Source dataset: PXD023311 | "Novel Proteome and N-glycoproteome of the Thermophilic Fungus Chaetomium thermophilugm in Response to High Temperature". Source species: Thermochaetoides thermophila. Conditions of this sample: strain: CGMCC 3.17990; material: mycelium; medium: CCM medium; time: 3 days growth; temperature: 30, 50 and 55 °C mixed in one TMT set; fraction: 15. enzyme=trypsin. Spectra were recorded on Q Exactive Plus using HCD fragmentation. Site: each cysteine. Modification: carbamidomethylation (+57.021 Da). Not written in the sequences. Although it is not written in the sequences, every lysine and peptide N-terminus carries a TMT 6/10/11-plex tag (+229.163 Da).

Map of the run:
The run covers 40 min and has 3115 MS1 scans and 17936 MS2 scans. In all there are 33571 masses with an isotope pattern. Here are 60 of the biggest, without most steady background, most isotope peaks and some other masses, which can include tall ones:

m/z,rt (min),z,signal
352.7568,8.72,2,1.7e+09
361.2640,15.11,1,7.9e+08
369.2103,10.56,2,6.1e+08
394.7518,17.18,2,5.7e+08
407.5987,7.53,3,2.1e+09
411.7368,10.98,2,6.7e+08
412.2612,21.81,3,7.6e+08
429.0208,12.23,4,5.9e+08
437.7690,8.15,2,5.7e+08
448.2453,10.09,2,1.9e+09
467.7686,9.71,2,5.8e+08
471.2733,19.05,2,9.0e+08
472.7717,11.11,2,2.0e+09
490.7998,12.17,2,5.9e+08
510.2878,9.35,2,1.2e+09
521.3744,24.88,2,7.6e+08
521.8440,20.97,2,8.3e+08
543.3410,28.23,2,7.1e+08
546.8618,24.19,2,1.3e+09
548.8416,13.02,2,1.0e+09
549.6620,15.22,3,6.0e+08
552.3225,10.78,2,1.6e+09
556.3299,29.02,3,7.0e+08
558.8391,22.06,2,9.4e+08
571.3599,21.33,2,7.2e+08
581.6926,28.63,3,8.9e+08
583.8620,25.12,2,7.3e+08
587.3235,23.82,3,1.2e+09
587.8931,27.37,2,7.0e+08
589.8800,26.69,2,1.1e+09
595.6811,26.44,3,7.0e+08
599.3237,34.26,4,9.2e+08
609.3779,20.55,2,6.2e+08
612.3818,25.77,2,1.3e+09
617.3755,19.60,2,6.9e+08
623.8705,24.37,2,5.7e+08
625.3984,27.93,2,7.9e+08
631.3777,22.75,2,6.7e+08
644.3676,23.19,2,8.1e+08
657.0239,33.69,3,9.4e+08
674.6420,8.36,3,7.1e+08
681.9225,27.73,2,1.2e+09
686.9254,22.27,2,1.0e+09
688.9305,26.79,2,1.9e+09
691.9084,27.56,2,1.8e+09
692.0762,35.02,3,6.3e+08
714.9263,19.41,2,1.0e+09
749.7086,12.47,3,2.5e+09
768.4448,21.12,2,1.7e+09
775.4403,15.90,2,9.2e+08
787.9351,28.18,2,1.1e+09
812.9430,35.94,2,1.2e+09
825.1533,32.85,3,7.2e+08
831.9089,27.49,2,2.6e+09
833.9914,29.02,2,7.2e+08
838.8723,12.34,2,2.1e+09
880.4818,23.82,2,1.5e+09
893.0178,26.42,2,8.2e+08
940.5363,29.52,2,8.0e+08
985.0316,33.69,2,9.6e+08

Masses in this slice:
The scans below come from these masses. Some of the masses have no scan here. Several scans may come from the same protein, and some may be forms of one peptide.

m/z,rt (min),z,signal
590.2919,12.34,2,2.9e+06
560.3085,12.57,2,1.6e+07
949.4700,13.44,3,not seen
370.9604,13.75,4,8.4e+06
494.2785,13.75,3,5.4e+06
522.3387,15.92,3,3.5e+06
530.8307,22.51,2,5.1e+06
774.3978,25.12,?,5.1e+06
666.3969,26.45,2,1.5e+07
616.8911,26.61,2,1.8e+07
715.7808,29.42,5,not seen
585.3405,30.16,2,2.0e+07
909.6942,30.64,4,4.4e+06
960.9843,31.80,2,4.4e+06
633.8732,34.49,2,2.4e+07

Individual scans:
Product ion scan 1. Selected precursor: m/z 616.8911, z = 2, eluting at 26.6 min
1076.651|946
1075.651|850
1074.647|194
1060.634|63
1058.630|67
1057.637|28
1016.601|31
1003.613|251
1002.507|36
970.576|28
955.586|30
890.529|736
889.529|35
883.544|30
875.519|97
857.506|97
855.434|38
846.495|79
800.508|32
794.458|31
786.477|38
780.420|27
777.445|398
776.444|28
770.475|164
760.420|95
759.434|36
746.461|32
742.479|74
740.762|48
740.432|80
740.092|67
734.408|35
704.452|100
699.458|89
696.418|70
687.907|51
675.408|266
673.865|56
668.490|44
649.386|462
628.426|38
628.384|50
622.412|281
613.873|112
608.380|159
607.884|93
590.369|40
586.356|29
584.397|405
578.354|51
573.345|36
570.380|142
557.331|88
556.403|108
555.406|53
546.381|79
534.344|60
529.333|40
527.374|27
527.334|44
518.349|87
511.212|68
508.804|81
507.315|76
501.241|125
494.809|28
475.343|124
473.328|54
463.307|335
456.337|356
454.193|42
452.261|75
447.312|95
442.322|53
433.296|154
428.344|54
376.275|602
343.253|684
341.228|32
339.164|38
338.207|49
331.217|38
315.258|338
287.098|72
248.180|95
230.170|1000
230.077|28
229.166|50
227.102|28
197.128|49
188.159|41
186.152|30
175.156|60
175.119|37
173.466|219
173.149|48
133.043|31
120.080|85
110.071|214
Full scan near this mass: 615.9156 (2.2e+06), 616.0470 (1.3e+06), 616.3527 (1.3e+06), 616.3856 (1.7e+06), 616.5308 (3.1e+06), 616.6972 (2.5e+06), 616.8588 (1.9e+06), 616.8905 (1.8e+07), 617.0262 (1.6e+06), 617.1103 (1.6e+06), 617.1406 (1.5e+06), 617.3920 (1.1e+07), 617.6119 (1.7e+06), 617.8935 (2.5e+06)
Best match: IWGLSAK - 55%; alternatively none of these - 45%
Labelled peaks:
ion	m/z
tag ion	230.170
a1	315.258
b1	343.253
y1	376.275
y2	447.312
b2	529.333
y3	534.344
b3	586.356
precursor-18^2	607.884
precursor-17^2	608.380
y5	704.452
b5	786.477
b6	857.506
y6	890.529

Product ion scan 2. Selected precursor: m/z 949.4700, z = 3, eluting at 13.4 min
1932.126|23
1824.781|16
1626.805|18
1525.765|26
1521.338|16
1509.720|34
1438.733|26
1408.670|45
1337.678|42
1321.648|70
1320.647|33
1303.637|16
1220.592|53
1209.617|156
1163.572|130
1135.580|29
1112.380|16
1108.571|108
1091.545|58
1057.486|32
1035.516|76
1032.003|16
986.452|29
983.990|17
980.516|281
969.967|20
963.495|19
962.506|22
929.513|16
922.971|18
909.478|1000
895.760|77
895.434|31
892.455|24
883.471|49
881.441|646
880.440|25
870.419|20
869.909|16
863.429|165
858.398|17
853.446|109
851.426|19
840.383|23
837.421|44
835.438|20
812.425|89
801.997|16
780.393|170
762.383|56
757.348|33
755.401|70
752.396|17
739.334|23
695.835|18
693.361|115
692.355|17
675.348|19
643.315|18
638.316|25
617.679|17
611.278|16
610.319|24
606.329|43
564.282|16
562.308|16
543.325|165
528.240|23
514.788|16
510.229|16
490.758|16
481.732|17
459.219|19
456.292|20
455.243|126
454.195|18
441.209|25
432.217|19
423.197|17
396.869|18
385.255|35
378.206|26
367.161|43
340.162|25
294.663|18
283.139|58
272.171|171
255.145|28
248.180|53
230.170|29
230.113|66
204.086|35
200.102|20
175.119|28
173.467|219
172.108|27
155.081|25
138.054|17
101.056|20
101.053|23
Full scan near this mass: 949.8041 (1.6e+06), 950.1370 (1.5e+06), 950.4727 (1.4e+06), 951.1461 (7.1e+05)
Best match: SSTTSSTPGQGTSTQTQAPGPDSALPR - 99%
Labelled peaks:
ion	m/z
internal PG	155.081
internal QA-28	172.108
y1	175.119
internal QA	200.102
internal TQ	230.113
tag ion	230.170
y2-17	255.145
y2	272.171
internal PGQ	283.139
internal PGQG	340.162
internal PGPD	367.161
y7^2	378.206
y3	385.255
internal PGQGT	441.209
internal PGPDS	454.195
y9^2	455.243
y4	456.292
internal TQTQ	459.219
y10^2	490.758
internal PGQGTS	528.240
y5	543.325
b4	606.329
b5-18	675.348
b5	693.361
a6	752.396
y7	755.401
b6-18	762.383
b6	780.393
y8	812.425
a7	853.446
b7-18	863.429
b7	881.441
y9-17	892.455
y9	909.478
y10-18	962.506
y10-17	963.495
y10	980.516
b9	1035.516
y11-17	1091.545
y11	1108.571
a10	1135.580
b10	1163.572
y12	1209.617
b11	1220.592
b12-18	1303.637
y13-17	1320.647
b12	1321.648
y13	1337.678
b13	1408.670
y14	1438.733
b14	1509.720
y15	1525.765
y16	1626.805

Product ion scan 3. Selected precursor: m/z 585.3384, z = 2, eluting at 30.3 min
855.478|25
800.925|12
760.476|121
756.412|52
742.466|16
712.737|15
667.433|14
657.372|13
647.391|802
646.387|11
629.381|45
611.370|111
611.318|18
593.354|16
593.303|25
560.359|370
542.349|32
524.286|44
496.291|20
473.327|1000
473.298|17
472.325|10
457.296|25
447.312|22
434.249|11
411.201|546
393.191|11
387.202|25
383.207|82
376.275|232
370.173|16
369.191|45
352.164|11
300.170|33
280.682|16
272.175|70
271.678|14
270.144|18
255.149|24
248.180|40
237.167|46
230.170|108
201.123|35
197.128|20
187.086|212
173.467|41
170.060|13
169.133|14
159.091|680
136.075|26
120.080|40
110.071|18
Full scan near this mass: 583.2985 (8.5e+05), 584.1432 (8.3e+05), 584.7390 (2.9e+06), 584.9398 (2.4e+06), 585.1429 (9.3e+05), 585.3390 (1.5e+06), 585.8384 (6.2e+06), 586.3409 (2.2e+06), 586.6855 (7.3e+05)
Best match: no reliable match

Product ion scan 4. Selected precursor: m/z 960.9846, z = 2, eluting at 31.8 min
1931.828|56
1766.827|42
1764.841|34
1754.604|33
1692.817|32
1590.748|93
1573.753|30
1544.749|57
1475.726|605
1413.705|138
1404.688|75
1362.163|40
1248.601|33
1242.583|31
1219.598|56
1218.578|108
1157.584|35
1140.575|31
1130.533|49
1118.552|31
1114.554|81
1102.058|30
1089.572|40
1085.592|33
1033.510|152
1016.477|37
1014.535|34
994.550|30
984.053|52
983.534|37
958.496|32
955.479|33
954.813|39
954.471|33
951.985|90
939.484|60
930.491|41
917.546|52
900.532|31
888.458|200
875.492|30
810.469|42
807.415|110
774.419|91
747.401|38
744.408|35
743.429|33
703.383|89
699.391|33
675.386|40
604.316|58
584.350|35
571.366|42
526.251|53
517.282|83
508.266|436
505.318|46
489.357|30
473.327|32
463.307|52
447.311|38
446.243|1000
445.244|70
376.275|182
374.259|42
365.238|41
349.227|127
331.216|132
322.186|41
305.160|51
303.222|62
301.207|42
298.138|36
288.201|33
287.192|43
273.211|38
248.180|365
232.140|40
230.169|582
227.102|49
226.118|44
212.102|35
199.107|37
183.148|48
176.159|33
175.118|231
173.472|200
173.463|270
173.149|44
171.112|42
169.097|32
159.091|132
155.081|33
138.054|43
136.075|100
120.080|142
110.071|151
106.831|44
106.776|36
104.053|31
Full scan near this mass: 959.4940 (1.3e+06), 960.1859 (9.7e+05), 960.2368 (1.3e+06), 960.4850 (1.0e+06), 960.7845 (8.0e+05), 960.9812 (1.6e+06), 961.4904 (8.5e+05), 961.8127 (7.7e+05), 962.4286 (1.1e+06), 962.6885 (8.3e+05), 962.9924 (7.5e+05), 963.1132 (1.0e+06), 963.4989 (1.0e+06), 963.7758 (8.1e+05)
Best match: TN[Deamidated]ASVANPEALDWFR - 99%
Labelled peaks:
ion	m/z
imm(F)	120.080
imm(W)	159.091
internal VA	171.112
y1	175.118
internal PE-28	199.107
internal NP	212.102
internal PE	227.102
tag ion	230.169
internal PEA	298.138
a1	303.222
y2-17	305.160
y2	322.186
b1	331.216
b2	446.243
y3	508.266
b3	517.282
internal PEALD	526.251
b4	604.316
a5	675.386
b5	703.383
b6	774.419
y6	807.415
b7	888.458
precursor-18^2	951.985
y8-17	1016.477
y8	1033.510
b9	1114.554
y9-17	1130.533
y10	1218.578
y12	1404.688
b12	1413.705
y13	1475.726
y14	1590.748

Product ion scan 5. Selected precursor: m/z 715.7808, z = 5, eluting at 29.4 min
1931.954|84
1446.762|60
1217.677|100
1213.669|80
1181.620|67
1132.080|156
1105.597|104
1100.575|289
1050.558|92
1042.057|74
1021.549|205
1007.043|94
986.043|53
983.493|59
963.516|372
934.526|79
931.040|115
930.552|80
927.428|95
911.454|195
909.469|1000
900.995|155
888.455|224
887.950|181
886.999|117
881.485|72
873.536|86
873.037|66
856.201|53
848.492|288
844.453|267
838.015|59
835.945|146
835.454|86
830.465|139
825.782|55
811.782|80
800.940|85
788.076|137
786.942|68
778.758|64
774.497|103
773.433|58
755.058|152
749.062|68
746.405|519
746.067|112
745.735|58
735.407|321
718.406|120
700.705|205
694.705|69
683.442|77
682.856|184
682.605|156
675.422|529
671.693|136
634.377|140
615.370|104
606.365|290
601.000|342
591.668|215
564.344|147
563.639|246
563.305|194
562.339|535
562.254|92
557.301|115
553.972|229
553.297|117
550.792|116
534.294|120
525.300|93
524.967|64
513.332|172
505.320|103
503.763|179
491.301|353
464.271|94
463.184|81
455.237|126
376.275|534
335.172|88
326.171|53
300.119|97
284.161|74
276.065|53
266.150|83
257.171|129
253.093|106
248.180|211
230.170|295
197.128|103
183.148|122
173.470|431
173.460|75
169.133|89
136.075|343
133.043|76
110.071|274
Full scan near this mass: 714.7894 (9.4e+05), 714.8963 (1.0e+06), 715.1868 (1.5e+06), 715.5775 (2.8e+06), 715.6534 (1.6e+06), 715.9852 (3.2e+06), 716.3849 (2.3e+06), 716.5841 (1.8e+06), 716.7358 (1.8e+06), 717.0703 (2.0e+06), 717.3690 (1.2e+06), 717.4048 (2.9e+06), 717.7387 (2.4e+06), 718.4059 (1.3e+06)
Best match: unassigned

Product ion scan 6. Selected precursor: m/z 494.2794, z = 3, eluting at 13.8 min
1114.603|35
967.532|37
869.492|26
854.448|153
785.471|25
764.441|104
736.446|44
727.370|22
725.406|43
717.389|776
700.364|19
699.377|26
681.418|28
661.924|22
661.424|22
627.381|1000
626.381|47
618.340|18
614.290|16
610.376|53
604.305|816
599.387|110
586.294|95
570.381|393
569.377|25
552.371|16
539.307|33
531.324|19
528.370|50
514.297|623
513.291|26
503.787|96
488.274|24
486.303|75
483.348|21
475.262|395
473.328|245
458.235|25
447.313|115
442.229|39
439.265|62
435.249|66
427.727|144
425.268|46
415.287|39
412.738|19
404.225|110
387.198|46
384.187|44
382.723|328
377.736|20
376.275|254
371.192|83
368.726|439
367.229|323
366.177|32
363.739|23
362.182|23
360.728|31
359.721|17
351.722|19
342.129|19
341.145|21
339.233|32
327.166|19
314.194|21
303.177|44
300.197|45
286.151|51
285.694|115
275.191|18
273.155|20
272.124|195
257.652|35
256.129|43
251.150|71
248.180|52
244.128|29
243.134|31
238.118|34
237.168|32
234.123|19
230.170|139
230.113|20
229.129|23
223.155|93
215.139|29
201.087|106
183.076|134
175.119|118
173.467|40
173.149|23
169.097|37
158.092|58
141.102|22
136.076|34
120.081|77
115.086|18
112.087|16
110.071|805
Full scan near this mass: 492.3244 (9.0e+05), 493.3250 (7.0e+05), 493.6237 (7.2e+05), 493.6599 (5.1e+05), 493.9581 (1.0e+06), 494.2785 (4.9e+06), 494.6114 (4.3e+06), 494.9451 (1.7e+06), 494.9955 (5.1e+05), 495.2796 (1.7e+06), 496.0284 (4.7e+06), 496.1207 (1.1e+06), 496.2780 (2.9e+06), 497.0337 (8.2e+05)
Best match: HFLHLEATGAR - 99%
Labelled peaks:
ion	m/z
imm(H)	110.071
imm(R-17)	112.087
imm(F)	120.081
y1-17	158.092
y1	175.119
internal EA-18	183.076
internal EA	201.087
internal LE-28	215.139
internal LH-28	223.155
y2-17	229.129
internal ATG	230.113
tag ion	230.170
internal LE	243.134
internal LH	251.150
b2^2	257.652
y3-17	286.151
y3	303.177
b3^2	314.194
a1	339.233
b1	367.229
b4^2	382.723
y4-17	387.198
y4	404.225
y8^2	427.727
b5^2	439.265
y5-17	458.235
y5	475.262
a2	486.303
precursor-18^3	488.274
b6^2	503.787
b2	514.297
b7^2	539.307
y6-18	586.294
a3	599.387
y6	604.305
b9^2	618.340
b3	627.381
y7-18	699.377
y7-17	700.364
y7	717.389
a4	736.446
b4	764.441
y8	854.448
y9	967.532
y10	1114.603

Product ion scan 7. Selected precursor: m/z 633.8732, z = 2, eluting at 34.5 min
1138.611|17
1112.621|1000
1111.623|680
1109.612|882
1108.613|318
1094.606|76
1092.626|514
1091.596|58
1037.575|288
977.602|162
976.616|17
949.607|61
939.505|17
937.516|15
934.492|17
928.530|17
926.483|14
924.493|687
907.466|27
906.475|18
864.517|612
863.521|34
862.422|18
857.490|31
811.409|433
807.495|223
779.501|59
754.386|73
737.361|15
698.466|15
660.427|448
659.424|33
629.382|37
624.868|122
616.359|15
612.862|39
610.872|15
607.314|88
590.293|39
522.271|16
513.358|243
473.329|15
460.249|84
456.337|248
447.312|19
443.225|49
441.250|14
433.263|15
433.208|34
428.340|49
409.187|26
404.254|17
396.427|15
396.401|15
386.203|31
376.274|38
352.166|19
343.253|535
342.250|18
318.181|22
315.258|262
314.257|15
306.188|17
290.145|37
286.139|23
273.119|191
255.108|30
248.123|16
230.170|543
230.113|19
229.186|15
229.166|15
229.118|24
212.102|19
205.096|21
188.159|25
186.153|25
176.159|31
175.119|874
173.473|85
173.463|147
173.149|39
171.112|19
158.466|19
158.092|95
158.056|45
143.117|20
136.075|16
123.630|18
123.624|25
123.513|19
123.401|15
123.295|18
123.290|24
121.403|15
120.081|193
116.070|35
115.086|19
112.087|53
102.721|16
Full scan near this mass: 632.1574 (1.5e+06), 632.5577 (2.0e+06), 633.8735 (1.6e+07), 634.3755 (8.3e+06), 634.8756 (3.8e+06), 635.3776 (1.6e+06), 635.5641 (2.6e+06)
Best match: LLGFFGIDR - 99%
Labelled peaks:
ion	m/z
imm(R-17)	112.087
imm(F)	120.081
internal LG-28	143.117
y1-17	158.092
internal LG	171.112
y1	175.119
internal GF	205.096
internal ID	229.118
tag ion	230.170
y2-17	273.119
internal GID	286.139
y2	290.145
a1	315.258
internal LGF	318.181
b1	343.253
internal GFF	352.166
y3-17	386.203
internal GFFG	409.187
a2	428.340
internal FGID	433.208
y4-17	443.225
b2	456.337
y4	460.249
b3	513.358
y5-17	590.293
y5	607.314
precursor-18^2	624.868
b4	660.427
y6-17	737.361
y6	754.386
a5	779.501
b5	807.495
y7	811.409
b6	864.517
y8-18	906.475
y8-17	907.466
y8	924.493
a7	949.607
b7	977.602
b8	1092.626

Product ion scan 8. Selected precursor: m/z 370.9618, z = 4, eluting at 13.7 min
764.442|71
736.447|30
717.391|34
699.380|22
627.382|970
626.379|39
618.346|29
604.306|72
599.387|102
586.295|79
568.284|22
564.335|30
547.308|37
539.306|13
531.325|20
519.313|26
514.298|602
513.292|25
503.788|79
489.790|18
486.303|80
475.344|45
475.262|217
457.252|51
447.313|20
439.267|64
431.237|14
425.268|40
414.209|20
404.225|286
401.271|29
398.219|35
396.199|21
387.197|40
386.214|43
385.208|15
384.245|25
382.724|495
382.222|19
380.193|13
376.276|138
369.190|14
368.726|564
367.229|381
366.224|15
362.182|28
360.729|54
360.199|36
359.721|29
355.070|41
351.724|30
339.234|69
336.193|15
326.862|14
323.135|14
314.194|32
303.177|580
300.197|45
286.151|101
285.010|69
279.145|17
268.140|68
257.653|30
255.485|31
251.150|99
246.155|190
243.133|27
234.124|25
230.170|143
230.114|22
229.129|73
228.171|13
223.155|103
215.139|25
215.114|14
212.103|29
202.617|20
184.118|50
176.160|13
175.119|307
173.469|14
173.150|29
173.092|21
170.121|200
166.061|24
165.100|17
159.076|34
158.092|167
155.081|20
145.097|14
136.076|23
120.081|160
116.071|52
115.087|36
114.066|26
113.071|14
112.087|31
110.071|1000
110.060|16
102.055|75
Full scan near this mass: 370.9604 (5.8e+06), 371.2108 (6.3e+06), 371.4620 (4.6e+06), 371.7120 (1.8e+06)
Same neutral mass as scan 6, in a different charge state and at about the same time. The peaks in common include that scan's b7^2, b9^2, y1, y3, y4, y5, y6 and y7.
Best match: HFLHLEATGAR - 99%
Labelled peaks:
ion	m/z
imm(E)	102.055
imm(H)	110.071
imm(R-17)	112.087
imm(F)	120.081
internal AT-28	145.097
internal AT-18	155.081
y1-17	158.092
internal TG	159.076
internal AT	173.092
y1	175.119
b1^2	184.118
y4^2	202.617
internal ATG-18	212.103
internal LE-28	215.139
internal LH-28	223.155
y2-17	229.129
internal ATG	230.114
tag ion	230.170
internal LE	243.133
y2	246.155
internal LH	251.150
b4^3	255.485
b2^2	257.653
y3-17	286.151
y3	303.177
b3^2	314.194
b6^3	336.193
a1	339.234
internal HLE-18	362.182
b1	367.229
internal HLE	380.193
b4^2	382.724
y4-18	386.214
y4-17	387.197
internal FLH	398.219
y4	404.225
b5^2	439.267
y5-18	457.252
y5	475.262
a2	486.303
b6^2	503.788
b2	514.298
b7^2	539.306
y6-18	586.295
a3	599.387
y6	604.306
b9^2	618.346
b3	627.382
y7-18	699.380
y7	717.391
a4	736.447
b4	764.442

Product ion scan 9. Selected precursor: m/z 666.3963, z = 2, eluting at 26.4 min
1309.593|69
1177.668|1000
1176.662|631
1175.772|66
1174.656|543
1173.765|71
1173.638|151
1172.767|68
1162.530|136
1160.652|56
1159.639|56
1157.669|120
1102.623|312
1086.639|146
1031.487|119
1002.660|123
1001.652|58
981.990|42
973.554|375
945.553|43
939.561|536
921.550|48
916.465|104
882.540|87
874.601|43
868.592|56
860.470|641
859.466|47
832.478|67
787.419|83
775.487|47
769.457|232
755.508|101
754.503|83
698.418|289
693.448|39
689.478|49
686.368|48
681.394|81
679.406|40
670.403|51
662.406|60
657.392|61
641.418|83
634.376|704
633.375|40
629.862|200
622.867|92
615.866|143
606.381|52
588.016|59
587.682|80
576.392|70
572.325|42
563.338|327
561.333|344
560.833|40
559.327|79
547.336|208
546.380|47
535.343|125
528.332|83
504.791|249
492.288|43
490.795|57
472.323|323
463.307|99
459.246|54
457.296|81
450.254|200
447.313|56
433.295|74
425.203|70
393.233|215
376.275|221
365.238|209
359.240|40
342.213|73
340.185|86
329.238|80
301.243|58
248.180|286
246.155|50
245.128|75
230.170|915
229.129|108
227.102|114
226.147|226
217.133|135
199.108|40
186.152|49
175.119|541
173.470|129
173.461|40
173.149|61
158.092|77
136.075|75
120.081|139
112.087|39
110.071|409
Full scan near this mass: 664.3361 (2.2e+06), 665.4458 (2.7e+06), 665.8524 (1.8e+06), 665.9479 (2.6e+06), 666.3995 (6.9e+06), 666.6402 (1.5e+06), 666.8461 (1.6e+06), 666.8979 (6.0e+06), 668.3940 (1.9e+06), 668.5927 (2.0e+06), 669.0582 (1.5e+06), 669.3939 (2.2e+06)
Best match: YGLAPELLAR - 99%
Labelled peaks:
ion	m/z
imm(R-17)	112.087
imm(Y)	136.075
y1-17	158.092
y1	175.119
y2-17	229.129
tag ion	230.170
y2	246.155
internal PEL	340.185
y3-17	342.213
y3	359.240
a1	365.238
b1	393.233
b2	450.254
y4	472.323
a3	535.343
b3	563.338
a4	606.381
b4	634.376
precursor-18^2	657.392
y6-17	681.394
y6	698.418
y7	769.457
a6	832.478
b6	860.470
y8	882.540
y9-18	921.550
y9	939.561
a7	945.553
b7	973.554
b8	1086.639
b9	1157.669
Probably co-isolated: VGAALLISK, 2+, precursor 665.45. Ions: y1 376.275, b3 457.296, y2 463.307, b4 528.332, y3 576.392, b5 641.418, y4 689.478, b6 754.503, y8 1001.652

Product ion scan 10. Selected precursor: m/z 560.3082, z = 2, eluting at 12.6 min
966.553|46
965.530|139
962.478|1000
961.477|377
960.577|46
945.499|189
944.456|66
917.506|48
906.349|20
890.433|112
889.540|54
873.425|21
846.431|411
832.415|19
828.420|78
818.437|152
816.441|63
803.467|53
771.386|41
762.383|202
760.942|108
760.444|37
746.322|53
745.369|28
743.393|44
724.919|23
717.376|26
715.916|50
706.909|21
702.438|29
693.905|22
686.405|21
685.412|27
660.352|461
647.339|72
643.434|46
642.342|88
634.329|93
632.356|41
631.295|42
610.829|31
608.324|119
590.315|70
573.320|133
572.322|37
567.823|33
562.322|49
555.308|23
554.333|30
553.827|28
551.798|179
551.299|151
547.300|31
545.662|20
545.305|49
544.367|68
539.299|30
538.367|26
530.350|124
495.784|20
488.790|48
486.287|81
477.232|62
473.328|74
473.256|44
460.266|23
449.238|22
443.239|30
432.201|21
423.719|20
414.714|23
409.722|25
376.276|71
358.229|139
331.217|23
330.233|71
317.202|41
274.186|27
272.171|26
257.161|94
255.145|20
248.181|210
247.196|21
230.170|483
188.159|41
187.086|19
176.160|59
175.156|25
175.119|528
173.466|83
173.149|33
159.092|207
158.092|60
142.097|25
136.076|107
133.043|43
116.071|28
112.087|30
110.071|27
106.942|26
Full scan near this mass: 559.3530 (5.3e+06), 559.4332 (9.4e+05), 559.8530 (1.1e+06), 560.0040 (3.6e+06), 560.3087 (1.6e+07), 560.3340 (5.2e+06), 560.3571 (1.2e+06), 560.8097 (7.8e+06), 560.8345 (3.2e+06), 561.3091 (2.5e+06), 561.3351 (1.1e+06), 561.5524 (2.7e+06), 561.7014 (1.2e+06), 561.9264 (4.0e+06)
Best match: QQSSWVR - 99%
Labelled peaks:
ion	m/z
imm(R-17)	112.087
y1-17	158.092
imm(W)	159.092
y1	175.119
tag ion	230.170
y2-17	257.161
y2	274.186
a1	330.233
b1	358.229
y3-17	443.239
y3	460.266
b2	486.287
y4	547.300
precursor-18^2	551.299
precursor-17^2	551.798
b3-18	555.308
b3	573.320
a4	632.356
y5	634.329
b4-18	642.342
b4	660.352
y6-17	745.369
y6	762.383
a5	818.437
b5-18	828.420
b5	846.431
a6	917.506
b6	945.499
Probably co-isolated: YGTGYCDAQCPR, 3+, precursor 559.58. Ions: y2 272.171, y3 432.201, b4 608.324, y5 631.295, y6 746.322, b5 771.386, y7 906.349

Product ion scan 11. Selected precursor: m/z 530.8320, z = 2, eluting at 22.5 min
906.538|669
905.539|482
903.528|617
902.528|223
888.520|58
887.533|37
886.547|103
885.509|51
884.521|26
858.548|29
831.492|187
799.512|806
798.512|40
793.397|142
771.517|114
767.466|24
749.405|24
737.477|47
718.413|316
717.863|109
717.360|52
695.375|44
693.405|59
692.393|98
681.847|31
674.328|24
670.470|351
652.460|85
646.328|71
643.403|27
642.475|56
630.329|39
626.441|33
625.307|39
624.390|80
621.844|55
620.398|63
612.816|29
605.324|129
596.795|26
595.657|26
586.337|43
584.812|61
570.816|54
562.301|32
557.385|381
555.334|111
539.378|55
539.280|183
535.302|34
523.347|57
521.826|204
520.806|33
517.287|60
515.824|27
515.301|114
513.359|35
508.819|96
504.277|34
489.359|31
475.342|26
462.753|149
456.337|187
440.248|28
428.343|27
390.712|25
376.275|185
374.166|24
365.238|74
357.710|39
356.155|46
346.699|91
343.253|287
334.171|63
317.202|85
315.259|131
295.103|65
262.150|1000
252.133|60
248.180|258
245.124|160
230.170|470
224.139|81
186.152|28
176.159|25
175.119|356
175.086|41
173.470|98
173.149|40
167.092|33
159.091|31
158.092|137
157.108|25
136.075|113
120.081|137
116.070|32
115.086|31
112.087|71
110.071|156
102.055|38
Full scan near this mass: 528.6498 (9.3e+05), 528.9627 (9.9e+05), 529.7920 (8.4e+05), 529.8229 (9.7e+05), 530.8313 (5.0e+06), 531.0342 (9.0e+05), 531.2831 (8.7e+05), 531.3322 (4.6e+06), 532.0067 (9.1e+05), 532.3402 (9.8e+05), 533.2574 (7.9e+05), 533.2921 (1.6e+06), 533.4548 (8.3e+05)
Best match: LLTLESR - 99%
Labelled peaks:
ion	m/z
imm(E)	102.055
imm(R-17)	112.087
y1-18	157.108
y1-17	158.092
y1	175.119
tag ion	230.170
y2-17	245.124
y2	262.150
a1	315.259
b1	343.253
y3-17	374.166
a2	428.343
b2	456.337
y4	504.277
precursor-18^2	521.826
b3-18	539.378
b3	557.385
y5	605.324
a4	642.475
b4-18	652.460
b4	670.470
y6	718.413
a5	771.517
b5	799.512
a6	858.548
b6	886.547

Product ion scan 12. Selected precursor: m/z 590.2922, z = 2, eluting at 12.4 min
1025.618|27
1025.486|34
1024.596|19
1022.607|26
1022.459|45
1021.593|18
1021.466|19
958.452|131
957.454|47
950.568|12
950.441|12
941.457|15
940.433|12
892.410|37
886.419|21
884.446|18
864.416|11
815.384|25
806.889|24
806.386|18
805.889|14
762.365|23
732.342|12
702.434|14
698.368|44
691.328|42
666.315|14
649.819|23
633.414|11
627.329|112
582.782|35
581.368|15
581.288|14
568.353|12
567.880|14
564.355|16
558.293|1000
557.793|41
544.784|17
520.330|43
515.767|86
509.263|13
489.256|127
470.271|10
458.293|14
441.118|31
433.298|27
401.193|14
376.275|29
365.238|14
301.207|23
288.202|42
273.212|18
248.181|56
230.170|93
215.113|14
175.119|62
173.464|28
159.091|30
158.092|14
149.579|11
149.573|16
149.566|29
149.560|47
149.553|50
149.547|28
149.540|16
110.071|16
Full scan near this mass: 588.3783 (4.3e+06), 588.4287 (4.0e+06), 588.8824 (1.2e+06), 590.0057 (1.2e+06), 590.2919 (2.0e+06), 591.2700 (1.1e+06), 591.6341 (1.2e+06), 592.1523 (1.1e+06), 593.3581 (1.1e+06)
Best match: AM[Oxidation]QDAWGR - 99%
Labelled peaks:
ion	m/z
y1-17	158.092
imm(W)	159.091
y1	175.119
y2-17	215.113
tag ion	230.170
a1	273.212
b1	301.207
y3-17	401.193
y4	489.256
b3-18	558.293
precursor-18^2	581.288
b4-64	627.329
b4	691.328
b5-64	698.368
y6	732.342
b5	762.365
y7-64	815.384
b6-64	884.446

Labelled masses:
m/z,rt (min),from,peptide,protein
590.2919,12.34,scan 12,AM[Oxidation]QDAWGR,Uncharacterized protein (G0SHL3)
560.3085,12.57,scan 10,QQSSWVR,Uncharacterized protein (G0SHL3)
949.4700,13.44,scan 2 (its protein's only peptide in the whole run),SSTTSSTPGQGTSTQTQAPGPDSALPR,Ubiquitin-like domain-containing protein (G0SGZ2) (rests on one peptide)
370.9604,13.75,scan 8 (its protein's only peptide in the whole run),HFLHLEATGAR,Putative cleft lip and palate protein (G0S7I2) (rests on one peptide)
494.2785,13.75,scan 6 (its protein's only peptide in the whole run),HFLHLEATGAR,Putative cleft lip and palate protein (G0S7I2) (rests on one peptide)
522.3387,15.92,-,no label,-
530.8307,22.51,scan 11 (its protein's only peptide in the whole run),LLTLESR,Cyclin-like domain-containing protein (G0S8N0) (rests on one peptide)
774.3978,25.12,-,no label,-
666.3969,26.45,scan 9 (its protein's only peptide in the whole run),YGLAPELLAR,ethanolamine kinase (G0S0G1) (rests on one peptide)
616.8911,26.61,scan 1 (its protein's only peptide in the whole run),IWGLSAK (uncertain),"Protein BZZ1 (G0SDN6), if the peptide is right (rests on one peptide)"
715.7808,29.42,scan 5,no label,-
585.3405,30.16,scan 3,no label,-
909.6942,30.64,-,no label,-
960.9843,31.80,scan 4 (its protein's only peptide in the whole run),TN[Deamidated]ASVANPEALDWFR,Acetoacetate-CoA ligase-like protein (G0S6K2) (rests on one peptide)
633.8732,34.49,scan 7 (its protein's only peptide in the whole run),LLGFFGIDR,glycerol kinase (G0SAG9) (rests on one peptide)

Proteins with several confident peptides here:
- Scans 10 and 12: 2 peptides of Uncharacterized protein (CTHT_0070440, G0SHL3, Chaetomium thermophilum). These scans cover residues 272-279 and 460-466 of its 497 residues.